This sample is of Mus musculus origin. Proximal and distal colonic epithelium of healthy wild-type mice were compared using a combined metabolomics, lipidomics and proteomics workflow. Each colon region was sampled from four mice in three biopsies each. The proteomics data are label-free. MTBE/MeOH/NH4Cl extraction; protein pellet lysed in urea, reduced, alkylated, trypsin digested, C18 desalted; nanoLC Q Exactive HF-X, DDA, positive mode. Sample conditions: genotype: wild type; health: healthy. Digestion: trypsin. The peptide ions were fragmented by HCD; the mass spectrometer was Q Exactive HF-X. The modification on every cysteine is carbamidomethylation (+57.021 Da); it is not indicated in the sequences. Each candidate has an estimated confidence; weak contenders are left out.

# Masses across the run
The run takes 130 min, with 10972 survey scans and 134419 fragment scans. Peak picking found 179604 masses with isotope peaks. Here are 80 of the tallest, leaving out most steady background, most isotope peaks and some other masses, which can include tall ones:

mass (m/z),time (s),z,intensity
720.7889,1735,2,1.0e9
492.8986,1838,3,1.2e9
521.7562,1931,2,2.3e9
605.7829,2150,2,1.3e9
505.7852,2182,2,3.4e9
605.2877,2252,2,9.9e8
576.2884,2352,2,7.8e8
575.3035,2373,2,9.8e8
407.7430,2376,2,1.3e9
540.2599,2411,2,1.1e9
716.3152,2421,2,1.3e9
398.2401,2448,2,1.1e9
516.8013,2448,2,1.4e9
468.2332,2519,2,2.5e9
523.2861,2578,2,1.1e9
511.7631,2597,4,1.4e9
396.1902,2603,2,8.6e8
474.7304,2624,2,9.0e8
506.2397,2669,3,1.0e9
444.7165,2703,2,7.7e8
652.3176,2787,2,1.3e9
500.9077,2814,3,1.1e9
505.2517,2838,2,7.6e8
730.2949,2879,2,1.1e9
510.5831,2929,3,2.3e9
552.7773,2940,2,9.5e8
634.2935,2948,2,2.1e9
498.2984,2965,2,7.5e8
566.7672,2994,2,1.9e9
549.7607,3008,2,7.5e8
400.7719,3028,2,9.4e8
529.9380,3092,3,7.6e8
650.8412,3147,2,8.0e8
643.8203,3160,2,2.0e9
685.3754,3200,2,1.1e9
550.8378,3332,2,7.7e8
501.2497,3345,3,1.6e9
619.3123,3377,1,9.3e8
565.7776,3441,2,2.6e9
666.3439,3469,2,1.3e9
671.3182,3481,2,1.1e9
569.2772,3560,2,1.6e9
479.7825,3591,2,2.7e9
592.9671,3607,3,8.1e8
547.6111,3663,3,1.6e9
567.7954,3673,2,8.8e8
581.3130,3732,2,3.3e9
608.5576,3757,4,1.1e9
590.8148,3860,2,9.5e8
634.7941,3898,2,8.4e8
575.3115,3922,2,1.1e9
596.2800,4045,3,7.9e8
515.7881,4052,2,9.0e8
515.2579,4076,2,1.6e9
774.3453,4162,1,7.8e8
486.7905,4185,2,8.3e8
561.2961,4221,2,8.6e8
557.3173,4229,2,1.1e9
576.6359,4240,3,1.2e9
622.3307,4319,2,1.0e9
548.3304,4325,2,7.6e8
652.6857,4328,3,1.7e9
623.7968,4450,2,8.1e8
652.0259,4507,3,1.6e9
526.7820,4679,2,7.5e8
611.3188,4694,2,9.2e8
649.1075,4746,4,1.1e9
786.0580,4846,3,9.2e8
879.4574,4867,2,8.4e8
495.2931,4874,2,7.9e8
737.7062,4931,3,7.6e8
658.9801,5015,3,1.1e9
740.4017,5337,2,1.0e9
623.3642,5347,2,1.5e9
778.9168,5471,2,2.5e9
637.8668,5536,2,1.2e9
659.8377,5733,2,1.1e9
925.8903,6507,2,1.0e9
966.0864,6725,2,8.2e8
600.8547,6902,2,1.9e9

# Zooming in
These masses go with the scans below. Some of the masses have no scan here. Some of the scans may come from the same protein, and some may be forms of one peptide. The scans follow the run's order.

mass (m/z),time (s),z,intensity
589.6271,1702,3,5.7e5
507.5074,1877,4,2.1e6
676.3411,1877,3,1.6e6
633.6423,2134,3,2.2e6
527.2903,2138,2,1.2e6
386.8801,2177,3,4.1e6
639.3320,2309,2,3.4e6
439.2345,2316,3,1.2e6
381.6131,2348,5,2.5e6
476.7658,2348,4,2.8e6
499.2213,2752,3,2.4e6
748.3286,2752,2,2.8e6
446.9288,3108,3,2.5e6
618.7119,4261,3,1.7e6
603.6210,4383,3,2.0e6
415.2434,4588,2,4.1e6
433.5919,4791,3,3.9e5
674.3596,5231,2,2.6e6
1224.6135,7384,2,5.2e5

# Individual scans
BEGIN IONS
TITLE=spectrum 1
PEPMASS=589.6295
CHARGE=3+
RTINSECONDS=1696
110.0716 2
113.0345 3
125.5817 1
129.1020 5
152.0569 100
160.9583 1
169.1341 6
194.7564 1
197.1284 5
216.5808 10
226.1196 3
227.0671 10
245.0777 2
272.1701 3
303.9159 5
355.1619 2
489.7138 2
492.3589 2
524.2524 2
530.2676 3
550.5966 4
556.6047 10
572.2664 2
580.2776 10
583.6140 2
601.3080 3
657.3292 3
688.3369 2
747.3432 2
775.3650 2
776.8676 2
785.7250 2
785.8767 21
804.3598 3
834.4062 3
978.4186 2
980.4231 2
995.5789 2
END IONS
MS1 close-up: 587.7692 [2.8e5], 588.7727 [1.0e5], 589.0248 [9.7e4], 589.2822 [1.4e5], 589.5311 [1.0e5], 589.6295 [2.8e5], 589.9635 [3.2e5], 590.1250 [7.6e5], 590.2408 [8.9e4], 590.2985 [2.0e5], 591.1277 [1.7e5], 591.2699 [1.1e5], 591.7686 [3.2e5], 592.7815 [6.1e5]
What each peak is: 530.2676 = y(5), 601.3080 = y(6), 688.3369 = y(7), 775.3650 = y(8), 785.8767 = y(16)++, 524.2524 = y(16)+++, 834.4062 = y(17)++, 556.6047 = y(17)+++, 197.1284 = b(2), 776.8676 = y(16)-H2O++, 169.1341 = a(2)
First choice: VPPEGPKDTASSANGPSR
Confidence: 0.90

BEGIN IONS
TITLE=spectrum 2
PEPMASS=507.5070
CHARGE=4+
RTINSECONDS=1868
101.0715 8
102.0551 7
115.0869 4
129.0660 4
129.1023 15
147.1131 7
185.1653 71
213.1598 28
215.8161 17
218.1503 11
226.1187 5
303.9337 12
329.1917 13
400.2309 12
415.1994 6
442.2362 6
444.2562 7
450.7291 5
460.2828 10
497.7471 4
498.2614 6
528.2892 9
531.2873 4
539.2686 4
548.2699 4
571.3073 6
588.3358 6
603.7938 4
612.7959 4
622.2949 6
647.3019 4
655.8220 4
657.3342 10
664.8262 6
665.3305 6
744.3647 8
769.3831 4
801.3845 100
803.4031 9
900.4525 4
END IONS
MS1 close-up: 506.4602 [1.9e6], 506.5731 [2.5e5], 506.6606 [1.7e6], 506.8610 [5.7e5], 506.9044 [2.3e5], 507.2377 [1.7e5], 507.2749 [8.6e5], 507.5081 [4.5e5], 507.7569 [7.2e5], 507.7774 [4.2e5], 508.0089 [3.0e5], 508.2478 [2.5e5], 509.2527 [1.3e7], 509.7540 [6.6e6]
What each peak is: 147.1131 = y(1), 218.1503 = y(2), 460.2828 = y(4), 588.3358 = y(5), 539.2686 = y(14)+++, 769.3831 = b(7), 497.7471 = b(9)++, 548.2699 = b(10)++, 612.7959 = b(11)++, 129.1023 = y(1)-H2O, 571.3073 = y(5)-NH3, 603.7938 = b(11)-H2O++, 647.3019 = b(12)-H2O++, 101.0715 = imm Q, 102.0551 = imm E
First choice: KGPENKDPQTESQQLEAK
Confidence: 0.90
Likely co-fragmented peptide: LVGSEQAPGR (2+, m/z 507.27): 213.1598 = b(2), 329.1917 = y(3), 400.2309 = y(4), 528.2892 = y(5), 657.3342 = y(6), 744.3647 = y(7), 801.3845 = y(8), 900.4525 = y(9)

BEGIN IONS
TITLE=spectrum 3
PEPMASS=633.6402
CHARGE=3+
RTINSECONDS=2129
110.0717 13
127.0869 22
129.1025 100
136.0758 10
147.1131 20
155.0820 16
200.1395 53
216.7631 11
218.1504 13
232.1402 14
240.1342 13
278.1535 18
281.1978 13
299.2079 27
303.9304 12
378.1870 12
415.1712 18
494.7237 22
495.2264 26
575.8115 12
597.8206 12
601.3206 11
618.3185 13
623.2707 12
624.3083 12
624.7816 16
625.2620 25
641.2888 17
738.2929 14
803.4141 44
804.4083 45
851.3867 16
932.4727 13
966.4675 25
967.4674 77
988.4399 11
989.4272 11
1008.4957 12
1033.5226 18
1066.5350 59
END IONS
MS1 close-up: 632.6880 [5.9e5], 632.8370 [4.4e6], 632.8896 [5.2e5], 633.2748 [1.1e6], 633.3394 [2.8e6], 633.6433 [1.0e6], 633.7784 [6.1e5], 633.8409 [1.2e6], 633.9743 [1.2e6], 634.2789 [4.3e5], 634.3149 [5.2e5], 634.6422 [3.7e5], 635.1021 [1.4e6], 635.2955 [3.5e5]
Compared with scan 2, this peptide measures about 128.10 Da lighter. The peaks in common include that scan's y(1) and y(2). Moved by the same mass: that scan's b(7) to 641.2888 (b(6) here).
What each peak is: 147.1131 = y(1), 218.1504 = y(2), 932.4727 = y(8), 1033.5226 = y(9), 155.0820 = b(2), 641.2888 = b(6), 129.1025 = y(1)-H2O, 200.1395 = y(2)-H2O, 623.2707 = b(6)-H2O, 127.0869 = a(2)
First choice: GPENKDPQTESQQLEAK
Confidence: 0.90

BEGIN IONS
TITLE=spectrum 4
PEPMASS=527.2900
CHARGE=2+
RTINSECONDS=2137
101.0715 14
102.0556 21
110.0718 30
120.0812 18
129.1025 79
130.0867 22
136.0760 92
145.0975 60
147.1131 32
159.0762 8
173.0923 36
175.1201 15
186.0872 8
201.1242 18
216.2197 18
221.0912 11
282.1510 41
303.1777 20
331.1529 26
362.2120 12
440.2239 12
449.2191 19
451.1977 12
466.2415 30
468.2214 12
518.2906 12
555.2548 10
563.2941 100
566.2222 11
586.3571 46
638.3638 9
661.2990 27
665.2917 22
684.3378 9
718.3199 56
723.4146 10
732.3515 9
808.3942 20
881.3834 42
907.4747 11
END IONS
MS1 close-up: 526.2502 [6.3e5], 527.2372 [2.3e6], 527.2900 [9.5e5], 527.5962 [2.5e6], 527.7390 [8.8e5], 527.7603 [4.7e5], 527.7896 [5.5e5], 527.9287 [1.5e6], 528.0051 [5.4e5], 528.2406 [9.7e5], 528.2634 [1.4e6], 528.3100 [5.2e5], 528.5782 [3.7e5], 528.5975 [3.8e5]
What each peak is: 147.1131 = y(1), 586.3571 = y(6), 723.4146 = y(7), 362.2120 = y(7)++, 468.2214 = b(5), 808.3942 = b(9), 129.1025 = y(1)-H2O, 130.0867 = y(1)-NH3, 101.0715 = a(2), 440.2239 = a(5), 110.0718 = imm H
First choice: GATTHPTAAVK
Confidence: 0.85
Competing matches: other, 0.15

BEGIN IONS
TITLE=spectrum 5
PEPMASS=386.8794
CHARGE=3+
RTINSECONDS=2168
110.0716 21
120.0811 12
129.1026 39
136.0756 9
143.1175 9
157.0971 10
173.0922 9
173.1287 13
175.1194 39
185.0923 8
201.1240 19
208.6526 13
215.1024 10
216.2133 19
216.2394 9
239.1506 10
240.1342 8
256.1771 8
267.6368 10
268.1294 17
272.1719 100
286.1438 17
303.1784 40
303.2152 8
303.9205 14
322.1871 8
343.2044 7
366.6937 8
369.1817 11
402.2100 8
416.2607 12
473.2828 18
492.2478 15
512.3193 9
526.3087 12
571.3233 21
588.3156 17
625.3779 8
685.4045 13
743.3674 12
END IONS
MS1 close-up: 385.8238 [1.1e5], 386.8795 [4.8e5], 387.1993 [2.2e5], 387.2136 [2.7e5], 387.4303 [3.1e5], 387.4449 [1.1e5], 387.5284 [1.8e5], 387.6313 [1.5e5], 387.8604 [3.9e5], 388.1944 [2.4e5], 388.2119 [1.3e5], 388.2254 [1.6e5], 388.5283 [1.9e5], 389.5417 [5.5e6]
What each peak is: 175.1194 = y(1), 303.1784 = y(2), 416.2607 = y(3), 473.2828 = y(4), 588.3156 = y(5), 256.1771 = b(2), 571.3233 = b(5), 743.3674 = b(7), 286.1438 = y(5)-NH3++, 239.1506 = b(2)-NH3, 120.0811 = b(2)-NH3++
First choice: VRVTDN[+0.9840]GLQR
Confidence: 0.99

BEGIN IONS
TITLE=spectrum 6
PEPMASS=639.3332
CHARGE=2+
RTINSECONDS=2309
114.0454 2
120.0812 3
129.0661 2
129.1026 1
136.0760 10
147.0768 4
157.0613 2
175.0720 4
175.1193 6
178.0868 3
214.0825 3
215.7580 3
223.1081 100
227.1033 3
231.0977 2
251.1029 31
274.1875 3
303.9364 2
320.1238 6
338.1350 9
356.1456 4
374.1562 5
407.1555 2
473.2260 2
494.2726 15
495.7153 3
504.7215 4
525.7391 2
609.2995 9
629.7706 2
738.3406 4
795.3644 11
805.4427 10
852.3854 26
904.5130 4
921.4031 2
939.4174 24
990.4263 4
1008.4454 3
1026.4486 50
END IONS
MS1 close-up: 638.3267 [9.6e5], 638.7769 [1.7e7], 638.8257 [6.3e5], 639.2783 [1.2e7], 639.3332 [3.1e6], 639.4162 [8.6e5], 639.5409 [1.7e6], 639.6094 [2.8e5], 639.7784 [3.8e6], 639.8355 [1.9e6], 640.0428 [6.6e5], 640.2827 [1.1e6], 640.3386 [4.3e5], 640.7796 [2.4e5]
What each peak is: 805.4427 = y(8), 904.5130 = y(9), 374.1562 = b(3), 473.2260 = b(4), 129.1026 = y(1)-H2O, 227.1033 = b(2)-H2O, 356.1456 = b(3)-H2O
First choice: [+42.0106]-TTEVGSASEVKK
Confidence: 0.60
Competing matches: other, 0.40
Likely co-fragmented peptide: SYSSGGEDGYVR (2+, m/z 638.78): 175.1193 = y(1), 251.1029 = b(2), 274.1875 = y(2), 338.1350 = b(3), 494.2726 = y(4), 609.2995 = y(5), 738.3406 = y(6), 795.3644 = y(7), 852.3854 = y(8), 939.4174 = y(9), 1026.4486 = y(10)

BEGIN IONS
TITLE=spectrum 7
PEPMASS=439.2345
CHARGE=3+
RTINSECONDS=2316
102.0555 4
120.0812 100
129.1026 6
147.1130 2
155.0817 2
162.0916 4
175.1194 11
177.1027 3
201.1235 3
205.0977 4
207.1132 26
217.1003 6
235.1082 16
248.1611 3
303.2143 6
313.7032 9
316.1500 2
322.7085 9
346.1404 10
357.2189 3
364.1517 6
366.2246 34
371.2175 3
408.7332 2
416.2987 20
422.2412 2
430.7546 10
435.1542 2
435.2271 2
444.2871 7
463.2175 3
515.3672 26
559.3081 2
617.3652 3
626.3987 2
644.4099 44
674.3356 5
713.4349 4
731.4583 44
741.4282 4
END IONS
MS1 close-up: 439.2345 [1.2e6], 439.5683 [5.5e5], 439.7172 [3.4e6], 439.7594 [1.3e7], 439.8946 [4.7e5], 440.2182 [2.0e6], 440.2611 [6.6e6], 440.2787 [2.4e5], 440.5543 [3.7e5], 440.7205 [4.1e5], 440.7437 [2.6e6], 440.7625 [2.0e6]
What each peak is: 147.1130 = y(1), 617.3652 = y(6), 408.7332 = y(8)++, 129.1026 = y(1)-H2O, 102.0555 = a(1)
First choice: EADLAAQAEAAKK
Confidence: 0.90
Likely co-fragmented peptide: FSEVLKR (2+, m/z 439.76): 175.1194 = y(1), 235.1082 = b(2), 303.2143 = y(2), 364.1517 = b(3), 416.2987 = y(3), 463.2175 = b(4), 515.3672 = y(4), 644.4099 = y(5)

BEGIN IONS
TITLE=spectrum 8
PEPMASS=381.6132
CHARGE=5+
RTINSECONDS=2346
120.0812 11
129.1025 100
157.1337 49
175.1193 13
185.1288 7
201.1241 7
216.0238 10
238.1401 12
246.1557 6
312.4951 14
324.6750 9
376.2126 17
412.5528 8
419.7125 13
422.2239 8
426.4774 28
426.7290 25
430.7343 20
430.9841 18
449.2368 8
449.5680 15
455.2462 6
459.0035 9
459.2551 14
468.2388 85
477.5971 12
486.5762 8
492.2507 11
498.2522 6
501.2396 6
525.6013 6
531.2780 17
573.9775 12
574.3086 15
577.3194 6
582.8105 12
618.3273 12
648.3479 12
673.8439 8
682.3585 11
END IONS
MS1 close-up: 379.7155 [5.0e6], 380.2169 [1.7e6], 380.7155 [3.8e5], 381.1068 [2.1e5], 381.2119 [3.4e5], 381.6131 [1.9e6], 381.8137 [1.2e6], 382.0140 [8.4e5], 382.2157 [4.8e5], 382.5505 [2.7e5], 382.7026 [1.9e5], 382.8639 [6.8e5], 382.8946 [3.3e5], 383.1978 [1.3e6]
What each peak is: 175.1193 = y(1), 238.1401 = y(4)++, 419.7125 = y(7)++, 468.2388 = y(8)++, 312.4951 = y(8)+++, 582.8105 = y(10)++, 618.3273 = y(11)++, 412.5528 = y(11)+++, 682.3585 = y(12)++, 455.2462 = y(12)+++, 498.2522 = y(13)+++, 531.2780 = y(14)+++, 573.9775 = y(15)+++, 185.1288 = b(2), 577.3194 = b(16)+++, 673.8439 = y(12)-NH3++, 157.1337 = a(2), 120.0812 = imm F, 574.3086 = y(15)+++ isotope
First choice: AIKVEQATKPSFESGRR
Confidence: 0.99

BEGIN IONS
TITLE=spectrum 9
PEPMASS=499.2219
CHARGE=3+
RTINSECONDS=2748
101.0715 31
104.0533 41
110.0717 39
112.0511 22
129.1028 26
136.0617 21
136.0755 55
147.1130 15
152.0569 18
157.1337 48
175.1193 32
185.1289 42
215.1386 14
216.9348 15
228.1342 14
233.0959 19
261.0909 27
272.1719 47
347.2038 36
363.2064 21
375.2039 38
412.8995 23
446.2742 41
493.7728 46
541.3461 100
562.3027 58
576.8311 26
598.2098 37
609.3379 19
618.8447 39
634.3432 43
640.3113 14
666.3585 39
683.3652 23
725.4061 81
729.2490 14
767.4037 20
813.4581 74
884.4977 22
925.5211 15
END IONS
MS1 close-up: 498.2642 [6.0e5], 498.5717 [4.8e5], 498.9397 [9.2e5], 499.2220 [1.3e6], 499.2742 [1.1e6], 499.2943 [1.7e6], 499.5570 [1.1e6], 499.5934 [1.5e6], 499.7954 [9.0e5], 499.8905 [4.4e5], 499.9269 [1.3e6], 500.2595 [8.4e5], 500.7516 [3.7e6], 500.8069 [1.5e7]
What each peak is: 175.1193 = y(1), 347.2038 = y(3), 446.2742 = y(4), 609.3379 = y(5), 666.3585 = y(6), 767.4037 = y(7), 598.2098 = b(5), 729.2490 = b(6), 375.2039 = y(7)-H2O++, 104.0533 = imm M, 110.0717 = imm H, 136.0755 = imm Y
First choice: HTDDEMTGYVATR
Confidence: 0.99

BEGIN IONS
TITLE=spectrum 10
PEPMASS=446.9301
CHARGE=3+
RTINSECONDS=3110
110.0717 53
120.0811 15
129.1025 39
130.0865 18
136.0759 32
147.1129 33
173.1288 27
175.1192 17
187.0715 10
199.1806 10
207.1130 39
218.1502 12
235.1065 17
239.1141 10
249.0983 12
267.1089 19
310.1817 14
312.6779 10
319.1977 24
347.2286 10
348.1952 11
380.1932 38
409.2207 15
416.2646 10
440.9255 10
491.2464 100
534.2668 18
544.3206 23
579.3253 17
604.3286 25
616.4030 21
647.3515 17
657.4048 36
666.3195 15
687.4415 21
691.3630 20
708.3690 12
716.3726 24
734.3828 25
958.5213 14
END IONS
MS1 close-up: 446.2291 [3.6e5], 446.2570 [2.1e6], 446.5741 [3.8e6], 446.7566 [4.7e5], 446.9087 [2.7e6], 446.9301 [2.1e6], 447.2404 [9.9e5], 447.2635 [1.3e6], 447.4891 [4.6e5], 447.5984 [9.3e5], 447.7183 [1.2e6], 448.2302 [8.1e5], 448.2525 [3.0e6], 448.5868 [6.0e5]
What each peak is: 147.1129 = y(1), 347.2286 = y(3), 616.4030 = y(6), 687.4415 = y(7), 239.1141 = b(2), 129.1025 = y(1)-H2O, 130.0865 = y(1)-NH3, 440.9255 = precursor-H2O+++, 110.0717 = imm H
First choice: HTGKEVAGLVSLK
Confidence: 0.90
Likely co-fragmented peptide: IEHPGLSIGDTAK (3+, m/z 446.57): 218.1502 = y(2), 319.1977 = y(3), 380.1932 = b(3), 491.2464 = y(5), 534.2668 = b(5), 604.3286 = y(6), 647.3515 = b(6), 691.3630 = y(7), 734.3828 = b(7), 958.5213 = y(10)

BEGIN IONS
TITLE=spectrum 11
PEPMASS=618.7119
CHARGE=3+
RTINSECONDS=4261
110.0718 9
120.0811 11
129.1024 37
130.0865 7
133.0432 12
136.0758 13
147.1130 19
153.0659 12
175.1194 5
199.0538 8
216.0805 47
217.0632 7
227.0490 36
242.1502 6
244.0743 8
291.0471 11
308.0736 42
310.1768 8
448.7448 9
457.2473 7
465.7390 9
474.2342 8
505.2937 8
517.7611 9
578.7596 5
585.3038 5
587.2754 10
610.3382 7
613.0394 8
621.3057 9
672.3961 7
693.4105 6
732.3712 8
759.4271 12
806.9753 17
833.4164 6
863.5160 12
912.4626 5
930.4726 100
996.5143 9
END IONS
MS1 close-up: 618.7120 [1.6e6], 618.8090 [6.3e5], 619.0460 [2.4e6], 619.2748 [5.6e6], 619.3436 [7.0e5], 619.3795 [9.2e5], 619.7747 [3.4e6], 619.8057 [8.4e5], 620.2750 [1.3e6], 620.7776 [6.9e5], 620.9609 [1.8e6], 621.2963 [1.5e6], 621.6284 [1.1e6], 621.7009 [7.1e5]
What each peak is: 147.1130 = y(1), 693.4105 = y(13)++, 806.9753 = y(15)++, 863.5160 = y(16)++, 129.1024 = y(1)-H2O, 130.0865 = y(1)-NH3, 613.0394 = precursor-NH3+++
First choice: KLNILTRPSGILVSNTK
Confidence: 0.90
Likely co-fragmented peptide: CM[+15.9949]PTFQFYK (2+, m/z 619.27): 308.0736 = b(2), 310.1768 = y(2), 457.2473 = y(3), 585.3038 = y(4), 732.3712 = y(5), 833.4164 = y(6), 930.4726 = y(7)

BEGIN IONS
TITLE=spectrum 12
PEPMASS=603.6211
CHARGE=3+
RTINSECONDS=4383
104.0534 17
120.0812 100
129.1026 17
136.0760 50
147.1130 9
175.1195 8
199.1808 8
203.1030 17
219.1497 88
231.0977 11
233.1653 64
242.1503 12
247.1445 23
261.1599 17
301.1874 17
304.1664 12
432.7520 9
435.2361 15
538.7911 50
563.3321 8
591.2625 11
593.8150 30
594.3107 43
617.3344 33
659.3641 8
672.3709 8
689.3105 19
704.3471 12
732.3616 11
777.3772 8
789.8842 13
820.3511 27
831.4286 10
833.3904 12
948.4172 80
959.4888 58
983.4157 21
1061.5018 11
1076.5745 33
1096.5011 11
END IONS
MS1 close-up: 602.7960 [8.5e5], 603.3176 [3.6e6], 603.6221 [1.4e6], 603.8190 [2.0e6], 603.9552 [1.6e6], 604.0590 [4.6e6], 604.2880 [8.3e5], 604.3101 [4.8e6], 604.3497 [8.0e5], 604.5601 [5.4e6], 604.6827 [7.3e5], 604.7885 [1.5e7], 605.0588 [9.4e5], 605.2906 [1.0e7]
What each peak is: 147.1130 = y(1), 301.1874 = y(3), 672.3709 = y(7), 789.8842 = y(14)++, 231.0977 = b(2), 129.1026 = y(1)-H2O, 689.3105 = b(12)-NH3++, 203.1030 = a(2), 104.0534 = imm M, 120.0812 = imm F
First choice: TEFDREIDMGSLNPGK
Confidence: 0.90
Likely co-fragmented peptide: KGGETSEMYLIQPDTSIKPYR (4+, m/z 604.06): 175.1195 = y(1), 435.2361 = y(3), 563.3321 = y(4), 820.3511 = b(8), 983.4157 = b(9), 1076.5745 = y(9), 1096.5011 = b(10)

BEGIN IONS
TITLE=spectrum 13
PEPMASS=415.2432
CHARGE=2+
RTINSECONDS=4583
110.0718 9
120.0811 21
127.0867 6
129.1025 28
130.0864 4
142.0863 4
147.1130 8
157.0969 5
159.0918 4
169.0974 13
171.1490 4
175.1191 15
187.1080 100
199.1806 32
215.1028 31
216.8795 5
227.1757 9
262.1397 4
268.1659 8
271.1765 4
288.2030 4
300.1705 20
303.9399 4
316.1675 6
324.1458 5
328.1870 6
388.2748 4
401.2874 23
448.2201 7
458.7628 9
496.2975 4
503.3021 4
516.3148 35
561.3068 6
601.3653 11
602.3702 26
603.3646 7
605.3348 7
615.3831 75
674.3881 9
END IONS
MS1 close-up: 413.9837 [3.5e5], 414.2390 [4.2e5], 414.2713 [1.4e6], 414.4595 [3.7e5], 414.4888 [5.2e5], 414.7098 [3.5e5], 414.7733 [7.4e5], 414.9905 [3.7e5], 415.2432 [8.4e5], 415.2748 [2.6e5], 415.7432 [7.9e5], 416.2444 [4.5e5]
What each peak is: 175.1191 = y(1), 288.2030 = y(2), 401.2874 = y(3), 516.3148 = y(4), 615.3831 = y(5), 215.1028 = b(2), 271.1765 = y(2)-NH3, 187.1080 = a(2), 199.1806 = int(LI-CO), 227.1757 = int(LI), 328.1870 = int(VDL)
First choice: DVVDLIR
Confidence: 0.98

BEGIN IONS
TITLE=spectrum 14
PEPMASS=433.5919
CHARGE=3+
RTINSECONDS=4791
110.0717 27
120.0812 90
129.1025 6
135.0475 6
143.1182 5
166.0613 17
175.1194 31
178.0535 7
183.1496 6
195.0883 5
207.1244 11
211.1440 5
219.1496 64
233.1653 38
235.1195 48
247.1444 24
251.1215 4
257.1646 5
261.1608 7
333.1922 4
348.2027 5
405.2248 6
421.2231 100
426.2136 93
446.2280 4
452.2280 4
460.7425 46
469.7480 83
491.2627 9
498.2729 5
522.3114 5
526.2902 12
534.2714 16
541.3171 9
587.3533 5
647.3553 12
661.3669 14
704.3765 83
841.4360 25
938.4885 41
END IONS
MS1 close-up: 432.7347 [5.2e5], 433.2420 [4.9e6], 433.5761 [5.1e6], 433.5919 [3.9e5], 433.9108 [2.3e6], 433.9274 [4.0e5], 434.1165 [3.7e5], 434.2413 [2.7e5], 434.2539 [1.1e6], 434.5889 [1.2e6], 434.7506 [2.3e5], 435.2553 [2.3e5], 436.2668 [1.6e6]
What each peak is: none made
First choice: unassigned
Seems to contain ions of: VFIPHGLIMDR (3+, m/z 433.24): 175.1194 = y(1), 247.1444 = b(2), 534.2714 = y(4), 647.3553 = y(5), 704.3765 = y(6), 841.4360 = y(7), 938.4885 = y(8)

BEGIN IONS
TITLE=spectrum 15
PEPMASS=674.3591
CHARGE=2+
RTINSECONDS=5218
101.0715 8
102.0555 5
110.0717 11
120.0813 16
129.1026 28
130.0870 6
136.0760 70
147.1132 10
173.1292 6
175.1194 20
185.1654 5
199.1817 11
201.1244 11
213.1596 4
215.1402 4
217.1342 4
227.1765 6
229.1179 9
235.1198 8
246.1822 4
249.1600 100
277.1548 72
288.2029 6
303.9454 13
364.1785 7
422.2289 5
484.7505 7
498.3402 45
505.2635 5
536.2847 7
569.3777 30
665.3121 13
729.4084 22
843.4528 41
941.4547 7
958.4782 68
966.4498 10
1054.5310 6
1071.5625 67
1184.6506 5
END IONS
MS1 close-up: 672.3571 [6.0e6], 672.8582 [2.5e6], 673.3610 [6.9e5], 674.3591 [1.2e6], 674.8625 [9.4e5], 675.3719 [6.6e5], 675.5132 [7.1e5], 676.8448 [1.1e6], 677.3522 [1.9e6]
What each peak is: 175.1194 = y(1), 288.2029 = y(2), 498.3402 = y(4), 569.3777 = y(5), 729.4084 = y(6), 843.4528 = y(7), 422.2289 = y(7)++, 958.4782 = y(8), 1071.5625 = y(9), 536.2847 = y(9)++, 1184.6506 = y(10), 277.1548 = b(2), 505.2635 = b(4), 941.4547 = y(8)-NH3, 1054.5310 = y(9)-NH3, 249.1600 = a(2), 199.1817 = int(LL-CO), 201.1244 = int(LD-CO), 227.1765 = int(LL), 229.1179 = int(LD), 136.0760 = imm Y
First choice: YLLDNCAPLLR
Confidence: 0.99

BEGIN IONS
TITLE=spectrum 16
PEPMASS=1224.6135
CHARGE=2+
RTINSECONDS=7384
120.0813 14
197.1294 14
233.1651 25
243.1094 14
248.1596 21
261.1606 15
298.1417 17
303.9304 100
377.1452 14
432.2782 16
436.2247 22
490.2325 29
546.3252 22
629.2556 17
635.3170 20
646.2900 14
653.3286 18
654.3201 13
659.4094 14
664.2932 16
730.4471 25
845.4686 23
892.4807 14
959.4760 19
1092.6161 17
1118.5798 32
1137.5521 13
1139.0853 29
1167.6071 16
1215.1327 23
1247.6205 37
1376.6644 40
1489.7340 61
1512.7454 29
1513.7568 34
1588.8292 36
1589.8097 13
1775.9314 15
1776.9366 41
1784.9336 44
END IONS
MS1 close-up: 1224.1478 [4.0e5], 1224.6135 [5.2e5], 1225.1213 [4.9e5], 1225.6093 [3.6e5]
What each peak is: 248.1596 = y(2), 432.2782 = y(4), 546.3252 = y(5), 659.4094 = y(6), 730.4471 = y(7), 845.4686 = y(8), 1118.5798 = y(10), 1247.6205 = y(11), 1376.6644 = y(12), 1489.7340 = y(13), 1588.8292 = y(14), 1784.9336 = y(16), 261.1606 = b(2), 490.2325 = b(4), 664.2932 = b(6), 959.4760 = b(9), 646.2900 = b(6)-H2O, 233.1651 = a(2), 197.1294 = int(PV), 377.1452 = int(FND), 120.0813 = imm F
First choice: LFNDSSPVVLEESWDALNAITK
Confidence: 0.90

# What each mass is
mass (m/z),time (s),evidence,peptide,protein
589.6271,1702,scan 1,VPPEGPKDTASSANGPSR,Bag3
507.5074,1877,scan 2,KGPENKDPQTESQQLEAK,Bag3
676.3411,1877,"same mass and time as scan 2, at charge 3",KGPENKDPQTESQQLEAK,Bag3
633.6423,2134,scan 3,GPENKDPQTESQQLEAK,Bag3
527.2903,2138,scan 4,GATTHPTAAVK,Hk2
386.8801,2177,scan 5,VRVTDN[+0.9840]GLQR,Hk2
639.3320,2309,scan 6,[+42.0106]-TTEVGSASEVKK (uncertain),"Epb41l2, if the peptide is right"
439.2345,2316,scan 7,EADLAAQAEAAKK,Mrpl11
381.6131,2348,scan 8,AIKVEQATKPSFESGRR,Rbmx (or a close relative)
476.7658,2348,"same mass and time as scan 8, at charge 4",AIKVEQATKPSFESGRR,Rbmx (or a close relative)
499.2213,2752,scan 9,HTDDEMTGYVATR,Mapk14
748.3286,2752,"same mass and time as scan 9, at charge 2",HTDDEMTGYVATR,Mapk14
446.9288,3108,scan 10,HTGKEVAGLVSLK,Mrpl11
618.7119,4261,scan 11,KLNILTRPSGILVSNTK,Zcchc8
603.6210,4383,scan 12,TEFDREIDMGSLNPGK,Hk2
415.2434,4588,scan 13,DVVDLIR,Hk2 (or a close relative)
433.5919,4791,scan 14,unknown,-
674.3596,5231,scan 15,YLLDNCAPLLR,Gcn1
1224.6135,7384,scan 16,LFNDSSPVVLEESWDALNAITK,Gcn1

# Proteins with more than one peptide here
- Scans 1, 2 and 3: 3 peptides of BAG family molecular chaperone regulator 3 (Bag3, Q9JLV1). These scans cover residues 56-73 and 540-557 of its 577 residues.
- Scans 4, 5, 12 and 13: 4 peptides of Hexokinase-2 (Hk2, O08528). These scans cover residues 52-62, 95-104, 184-190 and 275-290 of its 917 residues. 1 of the peptides could also come from a close relative.
- Scans 7 and 10: 2 peptides of Large ribosomal subunit protein uL11m (Mrpl11, Q9CQF0). These scans cover residues 103-115 and 180-192 of its 192 residues.
- Scans 15 and 16: 2 peptides of Stalled ribosome sensor GCN1 (Gcn1, E9PVA8). These scans cover residues 241-251 and 2200-2221 of its 2671 residues.